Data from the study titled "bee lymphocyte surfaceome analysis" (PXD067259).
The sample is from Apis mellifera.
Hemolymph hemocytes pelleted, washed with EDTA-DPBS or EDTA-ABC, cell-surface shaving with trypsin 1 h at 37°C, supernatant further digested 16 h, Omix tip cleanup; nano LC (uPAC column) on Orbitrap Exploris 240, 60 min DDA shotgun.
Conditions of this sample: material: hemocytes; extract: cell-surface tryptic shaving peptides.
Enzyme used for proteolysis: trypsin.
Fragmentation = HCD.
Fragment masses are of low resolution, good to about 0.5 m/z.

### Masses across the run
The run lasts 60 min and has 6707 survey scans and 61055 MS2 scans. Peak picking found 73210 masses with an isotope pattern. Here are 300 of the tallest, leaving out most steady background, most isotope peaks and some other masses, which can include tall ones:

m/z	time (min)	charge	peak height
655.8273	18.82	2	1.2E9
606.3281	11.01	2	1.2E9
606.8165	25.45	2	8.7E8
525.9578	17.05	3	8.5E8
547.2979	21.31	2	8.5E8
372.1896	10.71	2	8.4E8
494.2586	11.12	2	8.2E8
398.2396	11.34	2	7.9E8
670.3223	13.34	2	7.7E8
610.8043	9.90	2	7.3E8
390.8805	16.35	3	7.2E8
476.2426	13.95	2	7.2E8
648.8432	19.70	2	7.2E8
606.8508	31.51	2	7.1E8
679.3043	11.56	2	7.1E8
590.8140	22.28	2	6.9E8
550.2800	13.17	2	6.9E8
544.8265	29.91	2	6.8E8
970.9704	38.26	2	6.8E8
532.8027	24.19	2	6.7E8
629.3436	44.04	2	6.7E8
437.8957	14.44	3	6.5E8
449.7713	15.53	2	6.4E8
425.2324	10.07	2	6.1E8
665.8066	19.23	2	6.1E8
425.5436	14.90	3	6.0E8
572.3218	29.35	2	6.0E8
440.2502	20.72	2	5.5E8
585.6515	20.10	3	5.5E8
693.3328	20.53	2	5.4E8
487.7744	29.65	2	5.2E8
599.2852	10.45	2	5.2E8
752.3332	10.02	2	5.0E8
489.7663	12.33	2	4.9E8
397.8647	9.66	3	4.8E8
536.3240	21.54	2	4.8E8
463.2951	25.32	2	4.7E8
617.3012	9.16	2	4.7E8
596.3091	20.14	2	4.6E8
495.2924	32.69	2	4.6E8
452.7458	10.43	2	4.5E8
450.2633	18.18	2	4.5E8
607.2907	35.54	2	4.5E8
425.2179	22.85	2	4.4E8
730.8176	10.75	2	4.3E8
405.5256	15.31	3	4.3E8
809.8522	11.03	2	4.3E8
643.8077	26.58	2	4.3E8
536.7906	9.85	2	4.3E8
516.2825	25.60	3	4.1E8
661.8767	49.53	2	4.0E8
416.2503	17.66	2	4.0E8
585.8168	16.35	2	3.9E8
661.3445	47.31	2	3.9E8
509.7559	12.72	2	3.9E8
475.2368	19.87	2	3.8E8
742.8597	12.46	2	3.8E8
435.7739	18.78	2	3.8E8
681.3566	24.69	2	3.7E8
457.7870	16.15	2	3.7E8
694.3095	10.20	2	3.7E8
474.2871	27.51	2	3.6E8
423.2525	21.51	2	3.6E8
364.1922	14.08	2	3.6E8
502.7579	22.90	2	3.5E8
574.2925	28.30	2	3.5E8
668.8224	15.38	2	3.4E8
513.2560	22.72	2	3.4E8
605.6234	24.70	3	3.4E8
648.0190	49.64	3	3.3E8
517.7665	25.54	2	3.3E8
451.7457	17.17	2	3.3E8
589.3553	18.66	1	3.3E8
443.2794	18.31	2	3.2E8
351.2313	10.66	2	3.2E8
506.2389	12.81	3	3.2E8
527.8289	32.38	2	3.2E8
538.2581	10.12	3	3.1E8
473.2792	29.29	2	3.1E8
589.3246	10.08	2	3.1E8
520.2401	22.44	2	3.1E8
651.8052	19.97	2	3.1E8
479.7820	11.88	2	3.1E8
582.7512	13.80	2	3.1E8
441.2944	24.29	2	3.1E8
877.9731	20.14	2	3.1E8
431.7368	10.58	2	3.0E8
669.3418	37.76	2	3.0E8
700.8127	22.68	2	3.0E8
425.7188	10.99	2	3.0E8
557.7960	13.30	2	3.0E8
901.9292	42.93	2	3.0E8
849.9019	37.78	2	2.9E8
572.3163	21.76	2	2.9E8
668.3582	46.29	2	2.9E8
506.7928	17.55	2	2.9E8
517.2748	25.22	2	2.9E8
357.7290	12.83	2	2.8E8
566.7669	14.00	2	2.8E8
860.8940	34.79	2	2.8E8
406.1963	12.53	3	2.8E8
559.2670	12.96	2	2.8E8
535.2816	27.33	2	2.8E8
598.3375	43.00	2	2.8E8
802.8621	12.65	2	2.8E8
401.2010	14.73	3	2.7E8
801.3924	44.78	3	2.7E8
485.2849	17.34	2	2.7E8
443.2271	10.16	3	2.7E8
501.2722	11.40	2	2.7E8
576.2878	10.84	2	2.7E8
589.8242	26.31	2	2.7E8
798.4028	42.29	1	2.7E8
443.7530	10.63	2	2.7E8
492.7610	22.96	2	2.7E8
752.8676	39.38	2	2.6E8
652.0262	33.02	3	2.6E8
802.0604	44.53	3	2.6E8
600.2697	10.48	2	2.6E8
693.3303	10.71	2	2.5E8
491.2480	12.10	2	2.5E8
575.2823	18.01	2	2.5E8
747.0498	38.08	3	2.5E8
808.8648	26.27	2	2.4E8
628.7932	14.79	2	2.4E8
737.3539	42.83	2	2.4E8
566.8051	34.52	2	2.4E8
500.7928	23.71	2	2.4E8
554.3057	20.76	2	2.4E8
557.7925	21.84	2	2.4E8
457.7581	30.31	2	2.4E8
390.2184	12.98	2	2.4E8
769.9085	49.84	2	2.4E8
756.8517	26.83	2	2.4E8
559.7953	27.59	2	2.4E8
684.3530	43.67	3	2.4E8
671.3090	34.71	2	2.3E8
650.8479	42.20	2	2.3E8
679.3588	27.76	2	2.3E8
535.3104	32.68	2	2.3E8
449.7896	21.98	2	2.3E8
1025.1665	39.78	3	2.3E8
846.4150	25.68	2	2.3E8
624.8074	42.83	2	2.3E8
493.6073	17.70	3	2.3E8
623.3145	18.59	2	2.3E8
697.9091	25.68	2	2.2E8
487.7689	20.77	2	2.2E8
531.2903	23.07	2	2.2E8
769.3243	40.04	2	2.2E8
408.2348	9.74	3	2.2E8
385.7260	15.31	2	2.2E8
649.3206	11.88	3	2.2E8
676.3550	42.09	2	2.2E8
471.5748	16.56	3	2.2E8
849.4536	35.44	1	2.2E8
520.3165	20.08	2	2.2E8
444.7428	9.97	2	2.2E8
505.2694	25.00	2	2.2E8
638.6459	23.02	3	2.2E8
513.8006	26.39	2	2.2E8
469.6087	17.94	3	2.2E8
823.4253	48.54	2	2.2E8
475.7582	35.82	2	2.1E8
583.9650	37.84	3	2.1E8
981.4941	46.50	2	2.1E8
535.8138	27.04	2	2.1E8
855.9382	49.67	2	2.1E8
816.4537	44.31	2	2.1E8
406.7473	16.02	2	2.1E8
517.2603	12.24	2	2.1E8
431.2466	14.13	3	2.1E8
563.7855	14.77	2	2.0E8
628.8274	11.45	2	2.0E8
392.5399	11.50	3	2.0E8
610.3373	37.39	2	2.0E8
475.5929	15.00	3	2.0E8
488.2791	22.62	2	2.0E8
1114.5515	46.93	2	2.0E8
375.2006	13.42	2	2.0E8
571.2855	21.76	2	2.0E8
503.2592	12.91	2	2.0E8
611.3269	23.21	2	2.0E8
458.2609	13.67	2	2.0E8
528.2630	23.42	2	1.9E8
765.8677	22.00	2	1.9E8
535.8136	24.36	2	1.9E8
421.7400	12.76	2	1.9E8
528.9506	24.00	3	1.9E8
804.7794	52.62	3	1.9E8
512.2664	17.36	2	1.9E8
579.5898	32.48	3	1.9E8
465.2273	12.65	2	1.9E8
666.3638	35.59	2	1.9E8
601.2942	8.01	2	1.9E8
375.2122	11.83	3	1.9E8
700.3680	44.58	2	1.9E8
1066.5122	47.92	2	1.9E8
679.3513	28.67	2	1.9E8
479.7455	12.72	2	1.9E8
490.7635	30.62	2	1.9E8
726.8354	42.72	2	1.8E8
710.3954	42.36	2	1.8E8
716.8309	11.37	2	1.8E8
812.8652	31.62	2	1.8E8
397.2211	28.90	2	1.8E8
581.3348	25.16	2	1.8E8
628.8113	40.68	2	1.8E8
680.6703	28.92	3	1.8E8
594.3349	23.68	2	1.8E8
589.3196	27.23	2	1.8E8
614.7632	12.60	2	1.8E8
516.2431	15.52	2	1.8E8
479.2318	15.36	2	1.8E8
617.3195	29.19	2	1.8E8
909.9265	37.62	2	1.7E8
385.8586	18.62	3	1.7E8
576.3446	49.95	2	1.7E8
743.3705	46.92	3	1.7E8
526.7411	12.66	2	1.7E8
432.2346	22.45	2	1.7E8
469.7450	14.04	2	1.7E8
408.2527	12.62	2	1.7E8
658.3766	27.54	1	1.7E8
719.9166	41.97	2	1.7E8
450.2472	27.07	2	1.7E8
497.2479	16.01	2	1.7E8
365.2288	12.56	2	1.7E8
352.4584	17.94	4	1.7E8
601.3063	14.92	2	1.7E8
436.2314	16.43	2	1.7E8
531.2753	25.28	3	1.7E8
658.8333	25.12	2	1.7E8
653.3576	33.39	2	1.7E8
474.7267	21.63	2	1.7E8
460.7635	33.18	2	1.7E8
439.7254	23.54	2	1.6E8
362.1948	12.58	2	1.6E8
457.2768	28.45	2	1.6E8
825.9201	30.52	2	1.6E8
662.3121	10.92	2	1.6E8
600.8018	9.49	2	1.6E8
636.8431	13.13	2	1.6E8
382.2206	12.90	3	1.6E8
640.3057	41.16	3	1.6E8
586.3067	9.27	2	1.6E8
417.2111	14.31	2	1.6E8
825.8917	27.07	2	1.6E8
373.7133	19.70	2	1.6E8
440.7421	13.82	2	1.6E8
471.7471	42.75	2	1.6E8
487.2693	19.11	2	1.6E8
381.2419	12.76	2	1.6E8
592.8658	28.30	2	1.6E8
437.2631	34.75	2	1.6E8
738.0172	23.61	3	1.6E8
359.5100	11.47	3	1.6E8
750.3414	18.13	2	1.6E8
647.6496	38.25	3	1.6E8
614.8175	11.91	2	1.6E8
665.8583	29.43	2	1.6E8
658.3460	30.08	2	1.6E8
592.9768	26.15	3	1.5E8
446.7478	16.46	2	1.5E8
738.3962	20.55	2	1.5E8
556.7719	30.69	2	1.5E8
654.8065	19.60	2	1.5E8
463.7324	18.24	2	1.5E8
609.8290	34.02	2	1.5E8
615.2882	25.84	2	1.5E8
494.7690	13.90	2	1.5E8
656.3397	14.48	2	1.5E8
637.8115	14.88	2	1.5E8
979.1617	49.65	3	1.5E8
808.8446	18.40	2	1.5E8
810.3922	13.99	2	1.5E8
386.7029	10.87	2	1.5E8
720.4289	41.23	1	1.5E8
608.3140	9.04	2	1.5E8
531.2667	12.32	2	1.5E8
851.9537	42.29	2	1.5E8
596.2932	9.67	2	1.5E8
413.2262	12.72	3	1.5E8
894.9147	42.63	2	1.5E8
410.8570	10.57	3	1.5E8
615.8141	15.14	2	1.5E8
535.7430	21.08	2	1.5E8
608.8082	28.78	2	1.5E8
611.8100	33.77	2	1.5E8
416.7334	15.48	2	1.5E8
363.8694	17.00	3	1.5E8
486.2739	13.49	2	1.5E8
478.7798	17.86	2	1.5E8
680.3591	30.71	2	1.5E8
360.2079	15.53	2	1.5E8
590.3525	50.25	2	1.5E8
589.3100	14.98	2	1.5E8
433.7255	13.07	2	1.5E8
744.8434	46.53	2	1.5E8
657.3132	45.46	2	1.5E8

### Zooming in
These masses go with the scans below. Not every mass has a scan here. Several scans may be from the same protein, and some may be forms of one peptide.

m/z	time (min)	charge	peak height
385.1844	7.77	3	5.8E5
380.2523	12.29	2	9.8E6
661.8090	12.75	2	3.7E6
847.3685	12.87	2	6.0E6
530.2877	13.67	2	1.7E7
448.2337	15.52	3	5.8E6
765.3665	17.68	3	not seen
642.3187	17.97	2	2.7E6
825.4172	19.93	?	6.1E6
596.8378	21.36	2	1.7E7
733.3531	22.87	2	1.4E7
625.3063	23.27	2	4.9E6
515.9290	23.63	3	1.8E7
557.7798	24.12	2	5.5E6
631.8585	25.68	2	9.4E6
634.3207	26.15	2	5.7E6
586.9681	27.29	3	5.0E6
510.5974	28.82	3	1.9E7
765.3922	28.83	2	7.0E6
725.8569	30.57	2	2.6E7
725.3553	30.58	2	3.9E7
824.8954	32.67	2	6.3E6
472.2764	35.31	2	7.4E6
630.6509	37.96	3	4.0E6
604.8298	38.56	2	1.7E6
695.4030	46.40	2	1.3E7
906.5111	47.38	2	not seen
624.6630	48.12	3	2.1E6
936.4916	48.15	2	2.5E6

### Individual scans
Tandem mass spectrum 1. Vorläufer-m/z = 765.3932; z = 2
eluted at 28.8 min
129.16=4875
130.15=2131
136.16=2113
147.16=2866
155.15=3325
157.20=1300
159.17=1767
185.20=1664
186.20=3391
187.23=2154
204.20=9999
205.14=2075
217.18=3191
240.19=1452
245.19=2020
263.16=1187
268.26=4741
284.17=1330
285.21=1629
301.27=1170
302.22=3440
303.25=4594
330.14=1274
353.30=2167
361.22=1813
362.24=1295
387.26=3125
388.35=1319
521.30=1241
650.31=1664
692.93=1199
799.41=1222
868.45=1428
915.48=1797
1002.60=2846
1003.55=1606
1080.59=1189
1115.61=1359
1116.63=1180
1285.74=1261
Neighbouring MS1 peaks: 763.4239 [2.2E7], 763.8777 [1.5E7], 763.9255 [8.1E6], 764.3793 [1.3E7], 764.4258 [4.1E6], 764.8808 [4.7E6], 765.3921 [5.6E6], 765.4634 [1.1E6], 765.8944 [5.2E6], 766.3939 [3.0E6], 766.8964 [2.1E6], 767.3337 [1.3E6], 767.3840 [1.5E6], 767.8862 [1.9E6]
Putative peptide: FPGLLSHQESMVGK - very strong, 99%
From: Large ribosomal subunit protein uL1 (LOC413868, A0A7M7GQC3)
Annotated peaks: y1-H2O (129.16), y1 (147.16), y2-H2O (186.20), y2 (204.20), a2 (217.18), b2 (245.19), b3-H2O (284.17), y3-H2O (285.21), b3 (302.22), y3 (303.25), a4 (387.26), y5 (521.30), y6 (650.31), y8 (915.48), y9 (1002.60), y9 13C (1003.55), y10 (1115.61), y10 13C (1116.63), y12 (1285.74)

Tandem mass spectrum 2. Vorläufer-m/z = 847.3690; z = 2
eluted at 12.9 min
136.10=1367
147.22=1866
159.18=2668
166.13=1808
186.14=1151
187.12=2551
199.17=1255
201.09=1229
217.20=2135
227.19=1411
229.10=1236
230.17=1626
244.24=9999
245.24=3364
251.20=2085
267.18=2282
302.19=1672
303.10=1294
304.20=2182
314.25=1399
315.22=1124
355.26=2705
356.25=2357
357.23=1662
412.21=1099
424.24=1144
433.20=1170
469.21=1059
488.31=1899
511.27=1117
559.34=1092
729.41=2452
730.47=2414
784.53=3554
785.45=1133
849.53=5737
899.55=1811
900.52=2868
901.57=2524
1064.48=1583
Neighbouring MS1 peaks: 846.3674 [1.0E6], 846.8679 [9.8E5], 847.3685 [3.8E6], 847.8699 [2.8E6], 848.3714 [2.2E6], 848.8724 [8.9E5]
Putative peptide: GEDTDNYGIGNNAEPK - strong, 90%
From: Heat shock factor-binding protein 1 (LOC725609, A0A7M6UCG3)
Annotated peaks: Y immonium (136.10), y1 (147.22), a2 (159.18), b2 (187.12), y2-NH3 (227.19), y2 (244.24), b3 (302.19), y3-H2O (355.26), y7 (729.41), y9 (899.55)

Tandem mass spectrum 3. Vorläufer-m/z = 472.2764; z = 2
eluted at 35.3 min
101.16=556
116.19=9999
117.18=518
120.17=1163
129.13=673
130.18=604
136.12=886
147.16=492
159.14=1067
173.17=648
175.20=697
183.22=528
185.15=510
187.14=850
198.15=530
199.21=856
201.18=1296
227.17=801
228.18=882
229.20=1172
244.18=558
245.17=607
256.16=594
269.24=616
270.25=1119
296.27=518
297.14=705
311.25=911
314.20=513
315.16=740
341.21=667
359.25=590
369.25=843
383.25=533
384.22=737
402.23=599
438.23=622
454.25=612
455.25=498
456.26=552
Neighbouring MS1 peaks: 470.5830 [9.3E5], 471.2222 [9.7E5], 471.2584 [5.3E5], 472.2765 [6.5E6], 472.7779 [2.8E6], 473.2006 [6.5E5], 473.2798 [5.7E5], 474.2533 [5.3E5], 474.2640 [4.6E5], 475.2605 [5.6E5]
Putative peptide: not identified

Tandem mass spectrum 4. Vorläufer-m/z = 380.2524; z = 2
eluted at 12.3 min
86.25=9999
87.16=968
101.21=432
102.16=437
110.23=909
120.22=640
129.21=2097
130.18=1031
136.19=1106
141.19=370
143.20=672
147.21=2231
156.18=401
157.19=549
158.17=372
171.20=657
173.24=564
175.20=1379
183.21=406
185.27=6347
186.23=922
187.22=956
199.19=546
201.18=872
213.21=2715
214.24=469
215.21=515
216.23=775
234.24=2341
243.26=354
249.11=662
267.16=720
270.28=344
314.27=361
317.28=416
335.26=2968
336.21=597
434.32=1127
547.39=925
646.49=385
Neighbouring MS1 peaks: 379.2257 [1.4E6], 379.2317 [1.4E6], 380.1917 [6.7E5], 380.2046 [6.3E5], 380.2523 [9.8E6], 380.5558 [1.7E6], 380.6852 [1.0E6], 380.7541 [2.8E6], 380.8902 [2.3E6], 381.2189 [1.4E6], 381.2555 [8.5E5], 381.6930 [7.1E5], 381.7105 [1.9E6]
Putative peptide: IVIVTSK - very strong, 99%
From: Retinol dehydrogenase 11 (413869, A0A7M7R6Y5)
Annotated peaks: y1-H2O (129.21), y1 (147.21), a2 (185.27), b2 (213.21), y2-H2O (216.23), y2 (234.24), y3-H2O (317.28), y3 (335.26), y4 (434.32), y5 (547.39), y6 (646.49)

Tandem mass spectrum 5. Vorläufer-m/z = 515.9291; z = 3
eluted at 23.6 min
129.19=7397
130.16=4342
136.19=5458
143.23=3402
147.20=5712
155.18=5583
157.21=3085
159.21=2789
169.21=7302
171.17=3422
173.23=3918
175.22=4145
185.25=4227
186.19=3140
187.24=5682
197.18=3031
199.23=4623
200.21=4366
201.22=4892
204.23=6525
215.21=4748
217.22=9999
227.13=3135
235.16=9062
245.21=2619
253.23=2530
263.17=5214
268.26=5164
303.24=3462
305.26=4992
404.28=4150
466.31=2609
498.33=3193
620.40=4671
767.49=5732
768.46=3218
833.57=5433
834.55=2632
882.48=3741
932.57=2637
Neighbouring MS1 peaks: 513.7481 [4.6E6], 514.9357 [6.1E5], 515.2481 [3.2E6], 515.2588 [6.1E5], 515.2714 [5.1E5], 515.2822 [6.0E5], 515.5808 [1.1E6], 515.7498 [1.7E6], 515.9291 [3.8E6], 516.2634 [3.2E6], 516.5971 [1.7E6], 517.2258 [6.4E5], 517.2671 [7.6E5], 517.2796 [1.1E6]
Against scan 1, the neutral mass is about 15.99 Da heavier. Recurring here: that scan's b2, y1, y2 and y3.
Putative peptide: FPGLLSHQESM[Oxidation]VGK - strong, 90%
From: Large ribosomal subunit protein uL1 (LOC413868, A0A7M7GQC3)
Annotated peaks: y1-H2O (129.19), y1 (147.20), y2 (204.23), a2 (217.22), b2 (245.21), y3 (303.24), y8(2+) (466.31)

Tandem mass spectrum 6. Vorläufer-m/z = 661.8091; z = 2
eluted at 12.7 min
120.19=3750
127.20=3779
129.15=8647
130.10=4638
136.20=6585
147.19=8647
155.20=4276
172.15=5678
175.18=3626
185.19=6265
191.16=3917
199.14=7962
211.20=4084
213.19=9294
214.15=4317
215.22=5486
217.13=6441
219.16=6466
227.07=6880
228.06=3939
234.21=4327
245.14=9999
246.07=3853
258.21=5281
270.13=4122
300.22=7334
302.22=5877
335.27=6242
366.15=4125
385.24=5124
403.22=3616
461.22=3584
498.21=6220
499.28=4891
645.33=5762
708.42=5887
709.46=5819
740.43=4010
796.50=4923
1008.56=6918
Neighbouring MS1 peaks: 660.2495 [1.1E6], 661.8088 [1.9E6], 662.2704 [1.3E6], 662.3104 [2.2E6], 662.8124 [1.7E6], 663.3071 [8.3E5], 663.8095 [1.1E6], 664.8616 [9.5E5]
Putative peptide: EDAPDSPIYTSK - very strong, 99%
From: Nodal modulator 3 isoform X1 (LOC725048, A0A7M7MPF9)
Annotated peaks: y1-H2O (129.15), Y immonium (136.20), y1 (147.19), a2 (217.13), b2-H2O (227.07), y2 (234.21), b2 (245.14), y3 (335.27), y4 (498.21), y6 (708.42)

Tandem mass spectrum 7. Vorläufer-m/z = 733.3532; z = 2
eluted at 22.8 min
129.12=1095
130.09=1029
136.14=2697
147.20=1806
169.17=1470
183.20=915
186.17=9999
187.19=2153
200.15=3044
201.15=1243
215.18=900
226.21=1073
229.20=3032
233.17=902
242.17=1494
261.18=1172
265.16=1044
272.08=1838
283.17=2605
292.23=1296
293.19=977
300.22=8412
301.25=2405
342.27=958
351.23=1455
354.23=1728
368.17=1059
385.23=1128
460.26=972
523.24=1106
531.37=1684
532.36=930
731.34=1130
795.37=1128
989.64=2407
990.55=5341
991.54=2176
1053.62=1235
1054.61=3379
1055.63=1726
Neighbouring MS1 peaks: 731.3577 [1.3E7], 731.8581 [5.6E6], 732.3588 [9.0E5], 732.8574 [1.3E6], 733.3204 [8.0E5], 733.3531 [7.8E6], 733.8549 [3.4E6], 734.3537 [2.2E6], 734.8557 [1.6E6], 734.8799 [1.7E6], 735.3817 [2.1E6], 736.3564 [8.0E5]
Putative peptide: ANNIPYM[Oxidation]DAEALK - very strong, 99%
From: Large ribosomal subunit protein uL1 (LOC413868, A0A7M7GQC3)
Annotated peaks: y1-H2O (129.12), Y immonium (136.14), y1 (147.20), b2-NH3 (169.17), b2 (186.17), y2-H2O (242.17), a3 (272.08), b3-NH3 (283.17), b3 (300.22), a4 (385.23), y4 (460.26), y5 (531.37), y9 (1053.62)

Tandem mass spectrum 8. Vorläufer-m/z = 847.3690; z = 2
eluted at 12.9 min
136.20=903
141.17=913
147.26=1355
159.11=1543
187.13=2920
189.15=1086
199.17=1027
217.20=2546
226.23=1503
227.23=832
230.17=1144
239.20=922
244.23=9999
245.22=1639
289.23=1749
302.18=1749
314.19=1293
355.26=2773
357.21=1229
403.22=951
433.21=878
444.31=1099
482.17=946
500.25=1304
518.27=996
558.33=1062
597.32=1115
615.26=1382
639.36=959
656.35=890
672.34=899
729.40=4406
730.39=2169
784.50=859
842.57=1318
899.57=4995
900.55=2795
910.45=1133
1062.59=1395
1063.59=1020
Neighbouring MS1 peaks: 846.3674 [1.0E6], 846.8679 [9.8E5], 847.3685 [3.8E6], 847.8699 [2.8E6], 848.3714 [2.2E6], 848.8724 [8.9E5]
Same precursor as scan 2 and at about the same time. Shared peaks include scan 2's b2, b3, y1, y2, y7 and y9.
Putative peptide: GEDTDNYGIGNNAEPK - very strong, 99%
From: Heat shock factor-binding protein 1 (LOC725609, A0A7M6UCG3)
Annotated peaks: Y immonium (136.20), y1 (147.26), a2 (159.11), b2 (187.13), y2-H2O (226.23), y2 (244.23), b3 (302.18), y3-H2O (355.26), b4 (403.22), y4 (444.31), b5-H2O (500.25), b5 (518.27), y5 (558.33), b6-NH3 (615.26), y6 (672.34), y7 (729.40), y7 13C (730.39), y8 (842.57), y9 (899.57), y9 13C (900.55), y10 (1062.59), y10 13C (1063.59)

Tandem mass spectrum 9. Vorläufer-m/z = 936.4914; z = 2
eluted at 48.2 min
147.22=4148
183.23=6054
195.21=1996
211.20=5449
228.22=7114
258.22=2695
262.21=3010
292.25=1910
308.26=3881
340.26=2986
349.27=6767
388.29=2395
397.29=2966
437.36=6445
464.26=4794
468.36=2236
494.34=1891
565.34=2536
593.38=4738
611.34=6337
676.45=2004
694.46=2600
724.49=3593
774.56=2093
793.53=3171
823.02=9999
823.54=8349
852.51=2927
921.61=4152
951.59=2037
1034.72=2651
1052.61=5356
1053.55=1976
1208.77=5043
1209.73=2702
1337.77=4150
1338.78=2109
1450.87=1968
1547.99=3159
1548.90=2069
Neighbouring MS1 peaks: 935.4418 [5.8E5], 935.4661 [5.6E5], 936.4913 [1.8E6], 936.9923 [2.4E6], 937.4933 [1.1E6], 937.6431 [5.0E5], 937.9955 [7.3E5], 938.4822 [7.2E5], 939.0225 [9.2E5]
Putative peptide: INPPLEGVTVQIFDSDK - very strong, 99%
From: Nodal modulator 3 isoform X1 (LOC725048, A0A7M7MPF9)
Annotated peaks: y1 (147.22), b2-NH3 (211.20), b2 (228.22), y2 (262.21), b3-NH3 (308.26), y3 (349.27), y4 (464.26), y5-H2O (593.38), y5 (611.34), y6 (724.49), y14(2+) (774.56), y15(2+) (823.02), y7 (852.51), b9 (921.61), y8 (951.59), y9 (1052.61), y9 13C (1053.55), y11 (1208.77), y11 13C (1209.73), y12 (1337.77), y12 13C (1338.78), y13 (1450.87), y14 (1547.99), y14 13C (1548.90)

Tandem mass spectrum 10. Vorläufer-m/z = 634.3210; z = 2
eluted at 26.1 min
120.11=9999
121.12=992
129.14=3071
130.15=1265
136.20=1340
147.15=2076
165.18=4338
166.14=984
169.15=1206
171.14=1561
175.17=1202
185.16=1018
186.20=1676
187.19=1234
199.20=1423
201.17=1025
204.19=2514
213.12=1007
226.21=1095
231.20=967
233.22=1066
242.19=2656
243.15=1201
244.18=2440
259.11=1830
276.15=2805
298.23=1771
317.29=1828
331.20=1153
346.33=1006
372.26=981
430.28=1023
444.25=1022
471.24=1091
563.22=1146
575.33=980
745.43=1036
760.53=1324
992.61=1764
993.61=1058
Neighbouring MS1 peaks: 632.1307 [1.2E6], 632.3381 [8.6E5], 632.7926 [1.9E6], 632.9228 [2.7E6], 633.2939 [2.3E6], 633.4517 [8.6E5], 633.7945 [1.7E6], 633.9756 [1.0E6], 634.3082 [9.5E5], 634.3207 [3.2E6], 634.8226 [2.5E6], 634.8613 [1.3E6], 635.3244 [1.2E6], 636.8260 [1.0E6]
Putative peptide: FQTMSDQILGK - very strong, 99%
From: Heat shock factor-binding protein 1 (LOC725609, A0A7M6UCG3)
Annotated peaks: y1-H2O (129.14), y1 (147.15), y2-H2O (186.20), y2 (204.19), b2-NH3 (259.11), b2 (276.15), y3 (317.29), y4 (430.28), y7 (760.53), y9 (992.61), y9 13C (993.61)

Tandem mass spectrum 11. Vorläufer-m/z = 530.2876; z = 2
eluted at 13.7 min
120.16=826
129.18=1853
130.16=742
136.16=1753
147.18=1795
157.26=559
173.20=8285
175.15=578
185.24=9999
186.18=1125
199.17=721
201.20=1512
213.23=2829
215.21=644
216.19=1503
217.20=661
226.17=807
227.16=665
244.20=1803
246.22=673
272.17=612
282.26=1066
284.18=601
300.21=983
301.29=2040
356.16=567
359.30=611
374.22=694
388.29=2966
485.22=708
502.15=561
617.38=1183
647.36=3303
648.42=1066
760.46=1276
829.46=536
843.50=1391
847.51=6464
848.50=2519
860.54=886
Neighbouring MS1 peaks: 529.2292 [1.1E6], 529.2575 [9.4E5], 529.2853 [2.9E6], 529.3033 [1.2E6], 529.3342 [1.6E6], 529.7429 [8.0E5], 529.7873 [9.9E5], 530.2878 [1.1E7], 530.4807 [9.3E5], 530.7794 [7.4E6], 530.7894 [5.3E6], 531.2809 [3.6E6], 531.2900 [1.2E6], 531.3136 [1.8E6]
Putative peptide: VISLGSDSGPK - very strong, 99%
From: Nodal modulator 3 isoform X1 (LOC725048, A0A7M7MPF9)
Annotated peaks: y1-H2O (129.18), y1 (147.18), a2 (185.24), b2 (213.23), y2-H2O (226.17), y2 (244.20), a3 (272.17), b3-H2O (282.26), y3-NH3 (284.18), b3 (300.21), y3 (301.29), y4 (388.29), y5-H2O (485.22), y7 (647.36), y7 13C (648.42), y8 (760.46), y9-H2O (829.46), y9 (847.51), y9 13C (848.50)

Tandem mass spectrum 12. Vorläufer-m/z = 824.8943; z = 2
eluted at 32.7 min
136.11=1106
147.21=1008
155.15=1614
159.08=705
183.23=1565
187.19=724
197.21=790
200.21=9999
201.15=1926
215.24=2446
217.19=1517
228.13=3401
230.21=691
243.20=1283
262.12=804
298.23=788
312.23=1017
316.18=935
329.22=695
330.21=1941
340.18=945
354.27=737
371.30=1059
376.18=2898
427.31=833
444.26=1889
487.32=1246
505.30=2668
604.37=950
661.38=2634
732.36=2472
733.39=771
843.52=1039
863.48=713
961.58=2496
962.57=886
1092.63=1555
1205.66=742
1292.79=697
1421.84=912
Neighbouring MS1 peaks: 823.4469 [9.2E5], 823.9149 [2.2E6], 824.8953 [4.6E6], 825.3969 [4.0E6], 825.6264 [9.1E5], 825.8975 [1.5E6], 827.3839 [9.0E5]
Putative peptide: NITDLMTQAGVEGGDK - very strong, 99%
From: Heat shock factor-binding protein 1 (LOC725609, A0A7M6UCG3)
Annotated peaks: y1 (147.21), a2 (200.21), b2 (228.13), y2 (262.12), b3-NH3 (312.23), b3 (329.22), y4 (376.18), b4-NH3 (427.31), b4 (444.26), y5-H2O (487.32), y5 (505.30), y6 (604.37), y7 (661.38), y8 (732.36), y8 13C (733.39), y9-NH3 (843.52), y10 (961.58), y10 13C (962.57), y11 (1092.63), y12 (1205.66), y14 (1421.84)

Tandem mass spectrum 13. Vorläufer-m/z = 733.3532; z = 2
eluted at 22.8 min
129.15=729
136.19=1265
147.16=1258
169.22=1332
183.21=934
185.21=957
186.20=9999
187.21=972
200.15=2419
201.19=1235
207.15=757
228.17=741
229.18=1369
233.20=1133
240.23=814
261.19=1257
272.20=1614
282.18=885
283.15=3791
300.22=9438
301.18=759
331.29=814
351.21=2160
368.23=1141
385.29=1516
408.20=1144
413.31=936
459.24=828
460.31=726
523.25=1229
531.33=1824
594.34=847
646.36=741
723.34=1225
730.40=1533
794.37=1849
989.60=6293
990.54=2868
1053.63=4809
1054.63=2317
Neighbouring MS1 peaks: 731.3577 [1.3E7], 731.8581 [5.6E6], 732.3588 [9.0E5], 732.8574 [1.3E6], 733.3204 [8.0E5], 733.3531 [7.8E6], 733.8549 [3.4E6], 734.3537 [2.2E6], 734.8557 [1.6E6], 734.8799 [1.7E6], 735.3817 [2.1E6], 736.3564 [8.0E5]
Same precursor as scan 7 and at about the same time. Recurring here: that scan's b2, b3, y1, y4, y5 and y9.
Putative peptide: ANNIPYM[Oxidation]DAEALK - very strong, 99%
From: Large ribosomal subunit protein uL1 (LOC413868, A0A7M7GQC3)
Annotated peaks: y1-H2O (129.15), Y immonium (136.19), y1 (147.16), b2-NH3 (169.22), b2 (186.20), a3 (272.20), b3-H2O (282.18), b3-NH3 (283.15), b3 (300.22), y3 (331.29), a4 (385.29), b4 (413.31), y4 (460.31), y5 (531.33), y6 (646.36), y9 (1053.63), y9 13C (1054.63)

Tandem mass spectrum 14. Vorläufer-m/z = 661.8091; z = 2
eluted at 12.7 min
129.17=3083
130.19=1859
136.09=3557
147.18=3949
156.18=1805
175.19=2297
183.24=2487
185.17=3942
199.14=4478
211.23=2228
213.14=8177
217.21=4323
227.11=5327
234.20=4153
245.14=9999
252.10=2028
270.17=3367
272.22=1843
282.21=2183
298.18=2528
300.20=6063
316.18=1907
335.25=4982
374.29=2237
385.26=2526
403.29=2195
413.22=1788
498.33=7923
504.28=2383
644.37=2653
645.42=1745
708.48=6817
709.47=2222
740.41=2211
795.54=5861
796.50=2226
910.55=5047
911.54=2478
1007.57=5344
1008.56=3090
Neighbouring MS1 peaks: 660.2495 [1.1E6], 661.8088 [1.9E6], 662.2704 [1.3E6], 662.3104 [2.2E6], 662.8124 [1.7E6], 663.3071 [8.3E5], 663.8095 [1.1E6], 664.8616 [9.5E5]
The same precursor as scan 6 and at about the same time. Recurring here: that scan's b2, y1, y2, y3, y4 and y6.
Putative peptide: EDAPDSPIYTSK - very strong, 99%
From: Nodal modulator 3 isoform X1 (LOC725048, A0A7M7MPF9)
Annotated peaks: y1-H2O (129.17), Y immonium (136.09), y1 (147.18), a2 (217.21), b2-H2O (227.11), y2 (234.20), b2 (245.14), b3-H2O (298.18), b3 (316.18), y3 (335.25), a4 (385.26), b4 (413.22), y4 (498.33), y9(2+) (504.28), y6 (708.48), y6 13C (709.47), y7 (795.54), y7 13C (796.50), y8 (910.55), y8 13C (911.54), y9 (1007.57), y9 13C (1008.56)

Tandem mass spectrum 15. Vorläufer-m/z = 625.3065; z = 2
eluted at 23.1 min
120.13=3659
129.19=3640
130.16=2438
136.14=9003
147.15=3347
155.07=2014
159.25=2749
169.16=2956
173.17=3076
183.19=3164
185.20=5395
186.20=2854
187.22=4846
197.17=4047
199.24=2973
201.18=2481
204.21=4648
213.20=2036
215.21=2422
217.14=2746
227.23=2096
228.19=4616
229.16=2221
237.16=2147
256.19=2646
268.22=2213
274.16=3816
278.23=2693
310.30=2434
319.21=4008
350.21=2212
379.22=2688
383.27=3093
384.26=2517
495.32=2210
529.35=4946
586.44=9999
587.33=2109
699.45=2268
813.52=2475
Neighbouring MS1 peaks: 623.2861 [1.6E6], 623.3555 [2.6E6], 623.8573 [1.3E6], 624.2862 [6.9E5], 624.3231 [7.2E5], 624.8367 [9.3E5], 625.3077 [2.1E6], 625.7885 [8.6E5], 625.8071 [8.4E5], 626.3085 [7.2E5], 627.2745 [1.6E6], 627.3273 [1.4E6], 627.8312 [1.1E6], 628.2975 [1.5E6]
Putative peptide: DGTYNIGPLDGK - very strong, 99%
From: Nodal modulator 3 isoform X1 (LOC725048, A0A7M7MPF9)
Annotated peaks: y1-H2O (129.19), Y immonium (136.14), y1 (147.15), b2-H2O (155.07), b2 (173.17), y2 (204.21), b3-H2O (256.19), b3 (274.16), y3 (319.21), y7(2+) (350.21), y5 (529.35), y6 (586.44), y6 13C (587.33), y7 (699.45), y8 (813.52)

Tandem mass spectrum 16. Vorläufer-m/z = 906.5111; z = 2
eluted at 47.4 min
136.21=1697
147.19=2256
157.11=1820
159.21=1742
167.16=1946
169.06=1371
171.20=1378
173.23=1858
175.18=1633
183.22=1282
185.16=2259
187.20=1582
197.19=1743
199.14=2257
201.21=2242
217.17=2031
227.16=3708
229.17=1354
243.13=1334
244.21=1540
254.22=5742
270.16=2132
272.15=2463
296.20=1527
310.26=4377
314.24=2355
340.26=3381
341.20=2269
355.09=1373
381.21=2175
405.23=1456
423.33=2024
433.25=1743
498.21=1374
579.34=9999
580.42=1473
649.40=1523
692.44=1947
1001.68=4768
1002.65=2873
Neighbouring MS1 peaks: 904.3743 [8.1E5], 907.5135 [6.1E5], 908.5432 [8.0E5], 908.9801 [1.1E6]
Putative peptide: ISPSSPELPVLIPTAYK - strong, 90%
From: Nodal modulator 3 isoform X1 (LOC725048, A0A7M7MPF9)
Annotated peaks: Y immonium (136.21), y1 (147.19), a2 (173.23), b2-H2O (183.22), b2 (201.21), a3 (270.16), y2 (310.26), y3 (381.21), y5 (579.34), y5 13C (580.42), y6 (692.44), y9 (1001.68), y9 13C (1002.65)

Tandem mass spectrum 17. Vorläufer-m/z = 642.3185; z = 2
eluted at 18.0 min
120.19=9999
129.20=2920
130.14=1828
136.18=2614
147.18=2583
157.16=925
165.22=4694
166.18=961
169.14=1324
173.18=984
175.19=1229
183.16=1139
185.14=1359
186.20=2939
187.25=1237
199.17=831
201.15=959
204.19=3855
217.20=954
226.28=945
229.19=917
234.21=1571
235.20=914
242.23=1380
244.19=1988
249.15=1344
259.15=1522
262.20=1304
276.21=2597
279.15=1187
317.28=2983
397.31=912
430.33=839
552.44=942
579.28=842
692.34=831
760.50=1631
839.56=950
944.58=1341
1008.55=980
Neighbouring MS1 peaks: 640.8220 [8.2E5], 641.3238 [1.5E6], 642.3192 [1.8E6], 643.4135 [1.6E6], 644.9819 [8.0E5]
Compared with scan 10, the neutral mass is about 15.99 Da heavier. Shared peaks include scan 10's b2, y1, y2, y3, y4 and y7. Moved by the same mass: that scan's y9 to 1008.55.
Putative peptide: FQTM[Oxidation]SDQILGK - very strong, 99%
From: Heat shock factor-binding protein 1 (LOC725609, A0A7M6UCG3)
Annotated peaks: y1-H2O (129.20), y1 (147.18), y2-H2O (186.20), y2 (204.19), b2-NH3 (259.15), b2 (276.21), y3 (317.28), y4 (430.33), y7 (760.50), y9 (1008.55)

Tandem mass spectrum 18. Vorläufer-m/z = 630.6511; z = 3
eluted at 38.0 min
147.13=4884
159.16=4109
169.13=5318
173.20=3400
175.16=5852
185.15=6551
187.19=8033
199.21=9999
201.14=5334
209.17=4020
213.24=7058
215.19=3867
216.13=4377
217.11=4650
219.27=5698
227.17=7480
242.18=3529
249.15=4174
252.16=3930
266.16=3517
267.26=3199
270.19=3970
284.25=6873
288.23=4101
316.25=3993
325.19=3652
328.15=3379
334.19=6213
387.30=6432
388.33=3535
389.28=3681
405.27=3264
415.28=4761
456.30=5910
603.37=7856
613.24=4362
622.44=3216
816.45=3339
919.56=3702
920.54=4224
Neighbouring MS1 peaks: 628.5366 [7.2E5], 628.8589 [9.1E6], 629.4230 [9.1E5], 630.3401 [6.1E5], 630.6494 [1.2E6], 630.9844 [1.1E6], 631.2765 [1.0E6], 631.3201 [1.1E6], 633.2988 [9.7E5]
Putative peptide: EGFVITGPDSNGIFTAHK - strong, 90%
From: Nodal modulator 3 isoform X1 (LOC725048, A0A7M7MPF9)
Annotated peaks: y1 (147.13), a2 (159.16), b2-H2O (169.13), b2 (187.19), y2-H2O (266.16), y2 (284.25), b3 (334.19), b4-H2O or y12(3+) (415.28), y4 (456.30), y5 (603.37), y12(2+) (622.44)

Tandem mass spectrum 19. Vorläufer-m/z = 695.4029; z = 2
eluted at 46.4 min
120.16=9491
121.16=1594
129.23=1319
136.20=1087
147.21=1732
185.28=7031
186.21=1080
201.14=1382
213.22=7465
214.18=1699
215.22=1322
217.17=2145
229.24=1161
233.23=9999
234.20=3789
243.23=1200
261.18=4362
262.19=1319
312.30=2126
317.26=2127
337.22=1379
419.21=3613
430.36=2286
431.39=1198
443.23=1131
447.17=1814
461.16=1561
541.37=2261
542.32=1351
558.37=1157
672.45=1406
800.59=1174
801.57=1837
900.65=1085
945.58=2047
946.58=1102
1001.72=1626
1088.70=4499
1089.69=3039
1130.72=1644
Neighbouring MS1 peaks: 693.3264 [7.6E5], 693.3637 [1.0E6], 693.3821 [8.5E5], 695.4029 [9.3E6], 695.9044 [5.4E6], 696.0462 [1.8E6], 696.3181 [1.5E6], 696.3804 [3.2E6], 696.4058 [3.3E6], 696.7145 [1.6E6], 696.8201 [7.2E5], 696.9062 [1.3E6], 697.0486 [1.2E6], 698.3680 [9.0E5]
Putative peptide: FLETVELQIGLK - very strong, 99%
From: Large ribosomal subunit protein uL1 (LOC413868, A0A7M7GQC3)
Annotated peaks: y1-H2O (129.23), y1 (147.21), a2 (233.23), b2-H2O or y2-NH3 (243.23), b2 (261.18), y3 (317.26), y4 (430.36), y5-NH3 (541.37), y5 (558.37), y7 (800.59), b10 (1130.72)

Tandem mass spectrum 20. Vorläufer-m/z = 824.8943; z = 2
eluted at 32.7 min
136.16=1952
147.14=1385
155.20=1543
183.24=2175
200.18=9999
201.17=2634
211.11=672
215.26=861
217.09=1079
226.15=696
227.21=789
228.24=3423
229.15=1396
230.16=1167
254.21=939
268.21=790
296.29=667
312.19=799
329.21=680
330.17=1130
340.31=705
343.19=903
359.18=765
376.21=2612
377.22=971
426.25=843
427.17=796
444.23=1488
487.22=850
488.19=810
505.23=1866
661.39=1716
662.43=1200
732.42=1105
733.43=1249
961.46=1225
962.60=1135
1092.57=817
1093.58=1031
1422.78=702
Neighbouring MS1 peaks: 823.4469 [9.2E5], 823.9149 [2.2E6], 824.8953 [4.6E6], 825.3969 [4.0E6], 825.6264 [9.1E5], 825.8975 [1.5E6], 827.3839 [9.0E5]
The same precursor as scan 12 and at about the same time. The peaks in common include that scan's b4, y1, y4, y5, y7, y8, y10 and y11.
Putative peptide: NITDLMTQAGVEGGDK - very strong, 99%
From: Heat shock factor-binding protein 1 (LOC725609, A0A7M6UCG3)
Annotated peaks: y1 (147.14), a2 (200.18), b2-NH3 (211.11), b2 (228.24), b3-NH3 (312.19), b3 (329.21), y4-NH3 (359.18), y4 (376.21), b4-H2O (426.25), b4 (444.23), y5-H2O (487.22), y5 (505.23), y7 (661.39), y8 (732.42), y10 (961.46), y11 (1092.57)

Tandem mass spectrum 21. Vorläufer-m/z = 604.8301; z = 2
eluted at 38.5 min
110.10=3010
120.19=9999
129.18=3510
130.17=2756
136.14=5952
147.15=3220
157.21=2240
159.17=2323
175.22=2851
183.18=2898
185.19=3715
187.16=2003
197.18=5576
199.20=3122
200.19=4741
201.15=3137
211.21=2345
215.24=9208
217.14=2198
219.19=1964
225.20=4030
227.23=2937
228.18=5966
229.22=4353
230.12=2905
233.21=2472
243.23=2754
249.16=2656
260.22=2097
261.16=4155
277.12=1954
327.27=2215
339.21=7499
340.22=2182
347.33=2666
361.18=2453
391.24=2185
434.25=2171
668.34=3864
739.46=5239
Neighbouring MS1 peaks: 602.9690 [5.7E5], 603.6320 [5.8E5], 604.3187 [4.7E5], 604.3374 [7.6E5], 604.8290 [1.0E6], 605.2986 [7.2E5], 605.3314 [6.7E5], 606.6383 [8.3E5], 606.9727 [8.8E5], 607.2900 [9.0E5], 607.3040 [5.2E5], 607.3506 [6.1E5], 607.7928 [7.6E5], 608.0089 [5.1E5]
Putative peptide: ELNLASFSSIK - very strong, 99%
From: Retinol dehydrogenase 11 (413869, A0A7M7R6Y5)
Annotated peaks: F immonium (120.19), y1-H2O (129.18), y1 (147.15), a2 (215.24), b2-H2O (225.20), b2 (243.23), y2 (260.22), b3-H2O (339.21), y3 (347.33), y4 (434.25), y6 (668.34), y7 (739.46)

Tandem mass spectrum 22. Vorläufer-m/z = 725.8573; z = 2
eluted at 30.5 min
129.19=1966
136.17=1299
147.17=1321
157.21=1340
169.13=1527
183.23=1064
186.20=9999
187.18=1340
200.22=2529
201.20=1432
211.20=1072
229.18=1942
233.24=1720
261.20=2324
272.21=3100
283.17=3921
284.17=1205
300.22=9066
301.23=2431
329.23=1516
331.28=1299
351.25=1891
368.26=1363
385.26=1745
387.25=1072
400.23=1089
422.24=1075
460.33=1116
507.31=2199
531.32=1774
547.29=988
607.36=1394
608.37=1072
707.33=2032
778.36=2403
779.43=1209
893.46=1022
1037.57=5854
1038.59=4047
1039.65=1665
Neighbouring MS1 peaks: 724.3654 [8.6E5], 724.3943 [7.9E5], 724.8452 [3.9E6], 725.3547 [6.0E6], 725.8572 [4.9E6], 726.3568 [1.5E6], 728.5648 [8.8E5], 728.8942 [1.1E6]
Putative peptide: ANNIPYMDAEALK at M+1 - very strong, 99%
From: Large ribosomal subunit protein uL1 (LOC413868, A0A7M7GQC3)
Annotated peaks: y1-H2O (129.19), Y immonium (136.17), y1 (147.17), b2-NH3 (169.13), b2 (186.20), a3 (272.21), b3-NH3 (283.17), b3 (300.22), y3 (331.28), a4 (385.26), y4 (460.33), y5 (531.32), y9 (1037.57), y9 13C (1038.59)

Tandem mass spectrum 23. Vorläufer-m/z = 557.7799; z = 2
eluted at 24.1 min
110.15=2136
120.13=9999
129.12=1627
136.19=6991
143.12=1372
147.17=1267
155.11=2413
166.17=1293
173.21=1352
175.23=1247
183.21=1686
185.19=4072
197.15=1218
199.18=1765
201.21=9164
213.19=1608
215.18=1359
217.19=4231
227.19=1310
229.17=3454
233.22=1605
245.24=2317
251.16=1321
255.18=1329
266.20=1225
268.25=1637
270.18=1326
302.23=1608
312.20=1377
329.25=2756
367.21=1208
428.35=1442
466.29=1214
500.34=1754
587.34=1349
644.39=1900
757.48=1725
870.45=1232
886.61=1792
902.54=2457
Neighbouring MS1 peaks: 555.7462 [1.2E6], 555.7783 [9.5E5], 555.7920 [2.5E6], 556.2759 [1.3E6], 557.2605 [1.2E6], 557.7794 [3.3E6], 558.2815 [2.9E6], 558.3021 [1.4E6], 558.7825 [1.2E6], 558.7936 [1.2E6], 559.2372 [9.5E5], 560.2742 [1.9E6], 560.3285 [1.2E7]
Against scan 1, the neutral mass is about 415.23 Da lighter. Recurring here: that scan's b2 and b3. Shifted by that mass: that scan's y8 to 500.34 (y4 here), y9 to 587.34 (y5 here), y12 to 870.45 (y8 here).
Putative peptide: FPGLLSHQES - moderate, 65%
From: Large ribosomal subunit protein uL1 (LOC413868, A0A7M7GQC3), if the peptide is right
Annotated peaks: H immonium (110.15), a2 (217.19), b2-H2O (227.19), b2 (245.24), b3 (302.23), y4 (500.34), y5 (587.34), y8 (870.45)

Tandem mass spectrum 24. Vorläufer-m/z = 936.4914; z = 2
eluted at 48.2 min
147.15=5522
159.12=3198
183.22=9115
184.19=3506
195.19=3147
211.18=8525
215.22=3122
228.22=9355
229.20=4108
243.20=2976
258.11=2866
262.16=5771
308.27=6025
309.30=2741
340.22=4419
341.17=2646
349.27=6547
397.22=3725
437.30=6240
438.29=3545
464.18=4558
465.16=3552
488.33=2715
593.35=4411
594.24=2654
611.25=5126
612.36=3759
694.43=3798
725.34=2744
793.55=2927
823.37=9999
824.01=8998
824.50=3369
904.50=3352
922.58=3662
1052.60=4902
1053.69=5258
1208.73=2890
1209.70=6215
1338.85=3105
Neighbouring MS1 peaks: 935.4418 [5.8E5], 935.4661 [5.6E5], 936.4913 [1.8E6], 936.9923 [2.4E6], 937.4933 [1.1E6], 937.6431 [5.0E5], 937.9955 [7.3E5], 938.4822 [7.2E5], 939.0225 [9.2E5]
The same precursor as scan 9 and at about the same time. Shared peaks include that scan's b2, y1, y2, y3, y4, y5, y9 and y11.
Putative peptide: INPPLEGVTVQIFDSDK - very strong, 99%
From: Nodal modulator 3 isoform X1 (LOC725048, A0A7M7MPF9)
Annotated peaks: y1 (147.15), b2-NH3 (211.18), b2 (228.22), y2 (262.16), b3-NH3 (308.27), y3 (349.27), y4 (464.18), y5 (611.25), b9-NH3 (904.50), y9 (1052.60), y11 (1208.73)

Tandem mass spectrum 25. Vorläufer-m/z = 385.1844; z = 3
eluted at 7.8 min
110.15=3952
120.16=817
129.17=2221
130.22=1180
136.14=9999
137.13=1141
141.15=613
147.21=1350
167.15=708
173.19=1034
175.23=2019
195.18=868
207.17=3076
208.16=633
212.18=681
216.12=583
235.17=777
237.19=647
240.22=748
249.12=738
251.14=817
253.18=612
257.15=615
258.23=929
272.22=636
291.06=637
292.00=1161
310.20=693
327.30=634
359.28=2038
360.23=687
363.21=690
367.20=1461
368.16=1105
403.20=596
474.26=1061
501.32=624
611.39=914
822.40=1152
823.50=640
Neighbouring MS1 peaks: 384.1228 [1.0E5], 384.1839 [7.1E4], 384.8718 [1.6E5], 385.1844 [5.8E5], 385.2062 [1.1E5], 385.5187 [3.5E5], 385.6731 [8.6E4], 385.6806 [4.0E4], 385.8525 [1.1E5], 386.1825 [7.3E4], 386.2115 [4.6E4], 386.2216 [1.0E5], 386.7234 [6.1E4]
Putative peptide: YAPPNHDSPR - very strong, 99%
From: Calcium homeostasis endoplasmic reticulum protein isoform X1 (410383, A0A7M7R816)
Annotated peaks: H immonium (110.15), Y immonium (136.14), y1 (175.23), a2 (207.17), b2 (235.17), y3 (359.28), y3 13C (360.23), y6(2+) (363.21), y4 (474.26), y5 (611.39), y7 (822.40), y7 13C (823.50)

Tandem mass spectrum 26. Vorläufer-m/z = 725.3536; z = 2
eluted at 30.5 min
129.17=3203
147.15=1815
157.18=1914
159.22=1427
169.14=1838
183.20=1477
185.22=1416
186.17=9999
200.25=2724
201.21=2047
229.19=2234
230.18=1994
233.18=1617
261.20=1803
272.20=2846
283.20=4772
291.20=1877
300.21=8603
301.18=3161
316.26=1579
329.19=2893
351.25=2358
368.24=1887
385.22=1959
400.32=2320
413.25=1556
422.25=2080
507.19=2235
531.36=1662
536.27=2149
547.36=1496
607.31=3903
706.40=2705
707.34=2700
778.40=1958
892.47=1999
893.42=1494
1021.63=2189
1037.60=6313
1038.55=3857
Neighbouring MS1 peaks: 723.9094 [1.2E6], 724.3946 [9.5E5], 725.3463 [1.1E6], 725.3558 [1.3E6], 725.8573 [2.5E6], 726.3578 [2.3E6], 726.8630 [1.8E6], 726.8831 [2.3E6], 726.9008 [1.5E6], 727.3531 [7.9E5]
Compared with scan 7, the neutral mass is about 16.00 Da lighter. Recurring here: that scan's b2, b3, y1 and y5. Moved by the same mass: scan 7's y9 to 1037.60.
Putative peptide: ANNIPYMDAEALK - strong, 90%
From: Large ribosomal subunit protein uL1 (LOC413868, A0A7M7GQC3)
Annotated peaks: y1-H2O (129.17), y1 (147.15), b2-NH3 (169.14), b2 (186.17), a3 (272.20), b3-NH3 (283.20), b3 (300.21), a4 (385.22), b4 (413.25), y5 (531.36), y9 (1037.60), y9 13C (1038.55)

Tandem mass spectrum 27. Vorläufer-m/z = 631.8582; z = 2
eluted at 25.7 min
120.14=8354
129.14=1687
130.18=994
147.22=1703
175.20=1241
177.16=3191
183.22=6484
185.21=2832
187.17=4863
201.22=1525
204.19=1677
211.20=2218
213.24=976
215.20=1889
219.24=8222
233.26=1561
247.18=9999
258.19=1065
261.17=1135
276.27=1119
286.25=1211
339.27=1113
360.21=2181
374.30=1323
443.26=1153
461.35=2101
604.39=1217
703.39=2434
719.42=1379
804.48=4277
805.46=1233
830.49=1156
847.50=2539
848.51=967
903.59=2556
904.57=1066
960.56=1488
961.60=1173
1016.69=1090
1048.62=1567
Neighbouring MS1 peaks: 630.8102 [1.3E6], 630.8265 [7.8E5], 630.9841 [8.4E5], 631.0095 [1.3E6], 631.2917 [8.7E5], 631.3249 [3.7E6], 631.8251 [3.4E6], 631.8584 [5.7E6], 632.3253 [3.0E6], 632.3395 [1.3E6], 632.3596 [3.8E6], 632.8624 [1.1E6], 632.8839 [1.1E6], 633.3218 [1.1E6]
Putative peptide: VFIVTGANSGIGK - very strong, 99%
From: Retinol dehydrogenase 11 (413869, A0A7M7R6Y5)
Annotated peaks: F immonium (120.14), y1-H2O (129.14), y1 (147.22), y2-NH3 (187.17), y2 (204.19), a2 (219.24), b2 (247.18), b3 (360.21), y4 (374.30), y5-H2O or y10-H2O(2+) (443.26), y5 (461.35), y8 (703.39), y9 (804.48), y9 13C (805.46), y10 (903.59), y10 13C (904.57), y11 (1016.69)

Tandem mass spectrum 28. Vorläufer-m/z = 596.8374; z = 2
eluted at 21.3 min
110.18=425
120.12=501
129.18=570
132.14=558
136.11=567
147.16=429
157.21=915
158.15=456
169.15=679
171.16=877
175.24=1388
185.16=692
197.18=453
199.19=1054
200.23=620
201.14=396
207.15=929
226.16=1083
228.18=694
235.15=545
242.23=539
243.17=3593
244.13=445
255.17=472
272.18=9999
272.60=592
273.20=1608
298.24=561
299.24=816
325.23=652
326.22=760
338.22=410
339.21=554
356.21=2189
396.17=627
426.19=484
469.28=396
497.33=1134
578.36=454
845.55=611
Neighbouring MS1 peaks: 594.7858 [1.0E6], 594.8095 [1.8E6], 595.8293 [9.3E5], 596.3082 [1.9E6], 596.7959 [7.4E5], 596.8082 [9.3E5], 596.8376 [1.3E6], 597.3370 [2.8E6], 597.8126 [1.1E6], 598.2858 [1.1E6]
Putative peptide: TPVQAVPIDPR - very strong, 99%
From: Nodal modulator 3 isoform X1 (LOC725048, A0A7M7MPF9)
Annotated peaks: y1-H2O (157.21), a2 (171.16), y1 (175.24), b2 (199.19), y2-NH3 (255.17), y2 (272.18), b3 (298.24), y5(2+) (299.24), b4 (426.19), b5 (497.33), b6-H2O (578.36)

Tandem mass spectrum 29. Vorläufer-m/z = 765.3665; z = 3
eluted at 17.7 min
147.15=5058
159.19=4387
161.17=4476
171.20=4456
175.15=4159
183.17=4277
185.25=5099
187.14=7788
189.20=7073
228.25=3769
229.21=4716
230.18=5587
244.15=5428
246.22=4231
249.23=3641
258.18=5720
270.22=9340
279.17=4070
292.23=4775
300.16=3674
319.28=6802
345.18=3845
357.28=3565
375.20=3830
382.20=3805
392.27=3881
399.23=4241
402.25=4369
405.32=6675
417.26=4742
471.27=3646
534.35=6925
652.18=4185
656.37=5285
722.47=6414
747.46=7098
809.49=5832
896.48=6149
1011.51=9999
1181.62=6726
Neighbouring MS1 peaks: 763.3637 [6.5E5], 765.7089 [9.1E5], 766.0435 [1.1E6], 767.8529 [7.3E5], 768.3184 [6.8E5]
Putative peptide: none found

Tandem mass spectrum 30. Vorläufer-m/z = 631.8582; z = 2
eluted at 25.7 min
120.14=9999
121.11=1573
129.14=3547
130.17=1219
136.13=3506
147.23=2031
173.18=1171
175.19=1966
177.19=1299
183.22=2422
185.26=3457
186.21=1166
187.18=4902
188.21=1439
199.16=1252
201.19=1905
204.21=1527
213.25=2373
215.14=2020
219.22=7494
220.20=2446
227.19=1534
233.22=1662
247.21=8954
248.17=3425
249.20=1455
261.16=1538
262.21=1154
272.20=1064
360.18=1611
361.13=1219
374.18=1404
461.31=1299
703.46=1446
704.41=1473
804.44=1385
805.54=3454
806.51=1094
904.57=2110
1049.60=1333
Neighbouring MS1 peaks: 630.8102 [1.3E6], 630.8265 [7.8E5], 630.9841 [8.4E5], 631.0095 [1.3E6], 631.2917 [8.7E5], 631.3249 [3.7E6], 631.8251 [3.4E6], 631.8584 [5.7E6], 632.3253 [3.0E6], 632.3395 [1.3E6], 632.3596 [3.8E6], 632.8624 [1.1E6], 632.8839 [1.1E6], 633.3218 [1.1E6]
The same precursor as scan 27 and at about the same time. Recurring here: that scan's b2, b3, y1, y2, y4, y5, y8 and y9.
Putative peptide: VFIVTGANSGIGK - very strong, 99%
From: Retinol dehydrogenase 11 (413869, A0A7M7R6Y5)
Annotated peaks: F immonium (120.14), y1-H2O (129.14), y1 (147.23), y2-NH3 (187.18), y2 (204.21), a2 (219.22), b2 (247.21), b3 (360.18), y4 (374.18), y5 (461.31), y8 (703.46), y9 (804.44)

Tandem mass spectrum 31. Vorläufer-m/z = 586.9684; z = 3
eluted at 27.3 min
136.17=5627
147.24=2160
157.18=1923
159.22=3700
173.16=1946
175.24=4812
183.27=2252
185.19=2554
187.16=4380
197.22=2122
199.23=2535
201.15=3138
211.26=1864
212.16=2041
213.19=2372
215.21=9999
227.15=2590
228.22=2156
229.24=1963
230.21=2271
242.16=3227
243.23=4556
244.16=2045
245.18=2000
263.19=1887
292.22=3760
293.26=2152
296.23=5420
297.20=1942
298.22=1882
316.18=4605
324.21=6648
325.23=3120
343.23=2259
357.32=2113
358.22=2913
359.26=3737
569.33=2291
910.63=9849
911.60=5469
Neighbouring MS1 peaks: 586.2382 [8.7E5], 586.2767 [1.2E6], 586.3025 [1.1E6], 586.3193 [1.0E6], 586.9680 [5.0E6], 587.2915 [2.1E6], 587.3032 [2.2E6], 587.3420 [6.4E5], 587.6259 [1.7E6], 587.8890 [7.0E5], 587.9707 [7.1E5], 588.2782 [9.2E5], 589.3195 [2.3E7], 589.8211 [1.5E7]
Putative peptide: LEDAEYKPLDPEAIR - very strong, 99%
From: Calcium homeostasis endoplasmic reticulum protein isoform X1 (410383, A0A7M7R816)
Annotated peaks: Y immonium (136.17), y1-H2O (157.18), y1 (175.24), a2 (215.21), b2 (243.23), b3 (358.22), y3 (359.26), y8 (910.63), y8 13C (911.60)

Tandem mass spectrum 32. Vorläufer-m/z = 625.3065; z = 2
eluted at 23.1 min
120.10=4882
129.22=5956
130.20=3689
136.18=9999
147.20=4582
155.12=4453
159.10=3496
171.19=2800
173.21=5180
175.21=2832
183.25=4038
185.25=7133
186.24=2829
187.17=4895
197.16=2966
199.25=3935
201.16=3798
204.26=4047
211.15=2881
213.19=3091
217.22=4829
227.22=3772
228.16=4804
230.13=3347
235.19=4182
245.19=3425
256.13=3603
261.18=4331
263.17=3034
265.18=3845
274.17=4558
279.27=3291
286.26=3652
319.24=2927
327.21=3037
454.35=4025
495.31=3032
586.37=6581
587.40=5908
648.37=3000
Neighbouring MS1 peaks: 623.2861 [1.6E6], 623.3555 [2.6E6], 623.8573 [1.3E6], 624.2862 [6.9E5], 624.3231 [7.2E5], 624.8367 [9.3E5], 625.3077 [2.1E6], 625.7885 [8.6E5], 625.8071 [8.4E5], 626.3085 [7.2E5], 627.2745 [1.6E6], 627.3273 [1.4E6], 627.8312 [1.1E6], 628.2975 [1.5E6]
The same precursor as scan 15 and at about the same time. Recurring here: that scan's b2, b3, y1, y2, y3 and y6.
Putative peptide: DGTYNIGPLDGK - very strong, 99%
From: Nodal modulator 3 isoform X1 (LOC725048, A0A7M7MPF9)
Annotated peaks: y1-H2O (129.22), Y immonium (136.18), y1 (147.20), b2-H2O (155.12), b2 (173.21), y2 (204.26), b3-H2O (256.13), b3 (274.17), y3 (319.24), y6 (586.37)

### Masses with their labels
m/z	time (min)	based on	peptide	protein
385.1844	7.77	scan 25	YAPPNHDSPR	Calcium homeostasis endoplasmic reticulum protein isoform X1 (A0A7M7R816)
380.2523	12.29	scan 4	IVIVTSK	Retinol dehydrogenase 11 (A0A7M7R6Y5)
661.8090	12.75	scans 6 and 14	EDAPDSPIYTSK	Nodal modulator 3 isoform X1 (A0A7M7MPF9)
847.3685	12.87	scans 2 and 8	GEDTDNYGIGNNAEPK	Heat shock factor-binding protein 1 (A0A7M6UCG3)
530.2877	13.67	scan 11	VISLGSDSGPK	Nodal modulator 3 isoform X1 (A0A7M7MPF9)
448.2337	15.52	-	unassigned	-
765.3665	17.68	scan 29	unassigned	-
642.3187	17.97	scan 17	FQTM[Oxidation]SDQILGK	Heat shock factor-binding protein 1 (A0A7M6UCG3)
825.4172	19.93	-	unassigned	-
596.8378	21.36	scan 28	TPVQAVPIDPR	Nodal modulator 3 isoform X1 (A0A7M7MPF9)
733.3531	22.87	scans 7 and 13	ANNIPYM[Oxidation]DAEALK	Large ribosomal subunit protein uL1 (A0A7M7GQC3)
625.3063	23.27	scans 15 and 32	DGTYNIGPLDGK	Nodal modulator 3 isoform X1 (A0A7M7MPF9)
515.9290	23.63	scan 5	FPGLLSHQESM[Oxidation]VGK	Large ribosomal subunit protein uL1 (A0A7M7GQC3)
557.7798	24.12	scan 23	FPGLLSHQES (uncertain)	Large ribosomal subunit protein uL1 (A0A7M7GQC3), if the peptide is right
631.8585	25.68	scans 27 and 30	VFIVTGANSGIGK	Retinol dehydrogenase 11 (A0A7M7R6Y5)
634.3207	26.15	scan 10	FQTMSDQILGK	Heat shock factor-binding protein 1 (A0A7M6UCG3)
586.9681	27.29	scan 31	LEDAEYKPLDPEAIR	Calcium homeostasis endoplasmic reticulum protein isoform X1 (A0A7M7R816)
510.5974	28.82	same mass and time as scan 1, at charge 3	FPGLLSHQESMVGK	Large ribosomal subunit protein uL1 (A0A7M7GQC3)
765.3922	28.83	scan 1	FPGLLSHQESMVGK	Large ribosomal subunit protein uL1 (A0A7M7GQC3)
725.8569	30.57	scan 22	ANNIPYMDAEALK at M+1	Large ribosomal subunit protein uL1 (A0A7M7GQC3)
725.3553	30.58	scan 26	ANNIPYMDAEALK	Large ribosomal subunit protein uL1 (A0A7M7GQC3)
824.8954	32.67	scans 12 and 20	NITDLMTQAGVEGGDK	Heat shock factor-binding protein 1 (A0A7M6UCG3)
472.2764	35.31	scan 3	unassigned	-
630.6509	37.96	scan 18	EGFVITGPDSNGIFTAHK	Nodal modulator 3 isoform X1 (A0A7M7MPF9)
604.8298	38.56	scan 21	ELNLASFSSIK	Retinol dehydrogenase 11 (A0A7M7R6Y5)
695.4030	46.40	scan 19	FLETVELQIGLK	Large ribosomal subunit protein uL1 (A0A7M7GQC3)
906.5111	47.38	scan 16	ISPSSPELPVLIPTAYK	Nodal modulator 3 isoform X1 (A0A7M7MPF9)
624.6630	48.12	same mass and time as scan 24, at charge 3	INPPLEGVTVQIFDSDK	Nodal modulator 3 isoform X1 (A0A7M7MPF9)
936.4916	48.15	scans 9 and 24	INPPLEGVTVQIFDSDK	Nodal modulator 3 isoform X1 (A0A7M7MPF9)

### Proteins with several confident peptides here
- Scans 1, 5, 7, 13, 19, 22 and 26: 3 peptides of Large ribosomal subunit protein uL1 (LOC413868, A0A7M7GQC3). These scans cover residues 28-39, 79-91 and 134-147 of its 217 residues. Scan 23 may belong here too.
- Scans 2, 8, 10, 12, 17 and 20: 3 peptides of Heat shock factor-binding protein 1 (LOC725609, A0A7M6UCG3). These scans cover residues 10-25, 45-55 and 69-84 of its 84 residues.
- Scans 4, 21, 27 and 30: 3 peptides of Retinol dehydrogenase 11 (413869, A0A7M7R6Y5). These scans cover residues 40-52, 95-105 and 171-177 of its 326 residues.
- Scans 6, 9, 11, 14, 15, 16, 18, 24, 28 and 32: 7 peptides of Nodal modulator 3 isoform X1 (LOC725048, A0A7M7MPF9). These scans cover residues 124-134, 377-393, 744-760, 772-783, 793-810, 1020-1031 and 1152-1162 of its 1184 residues.
- Scans 25 and 31: 2 peptides of Calcium homeostasis endoplasmic reticulum protein isoform X1 (410383, A0A7M7R816). These scans cover residues 532-546 and 565-574 of its 795 residues.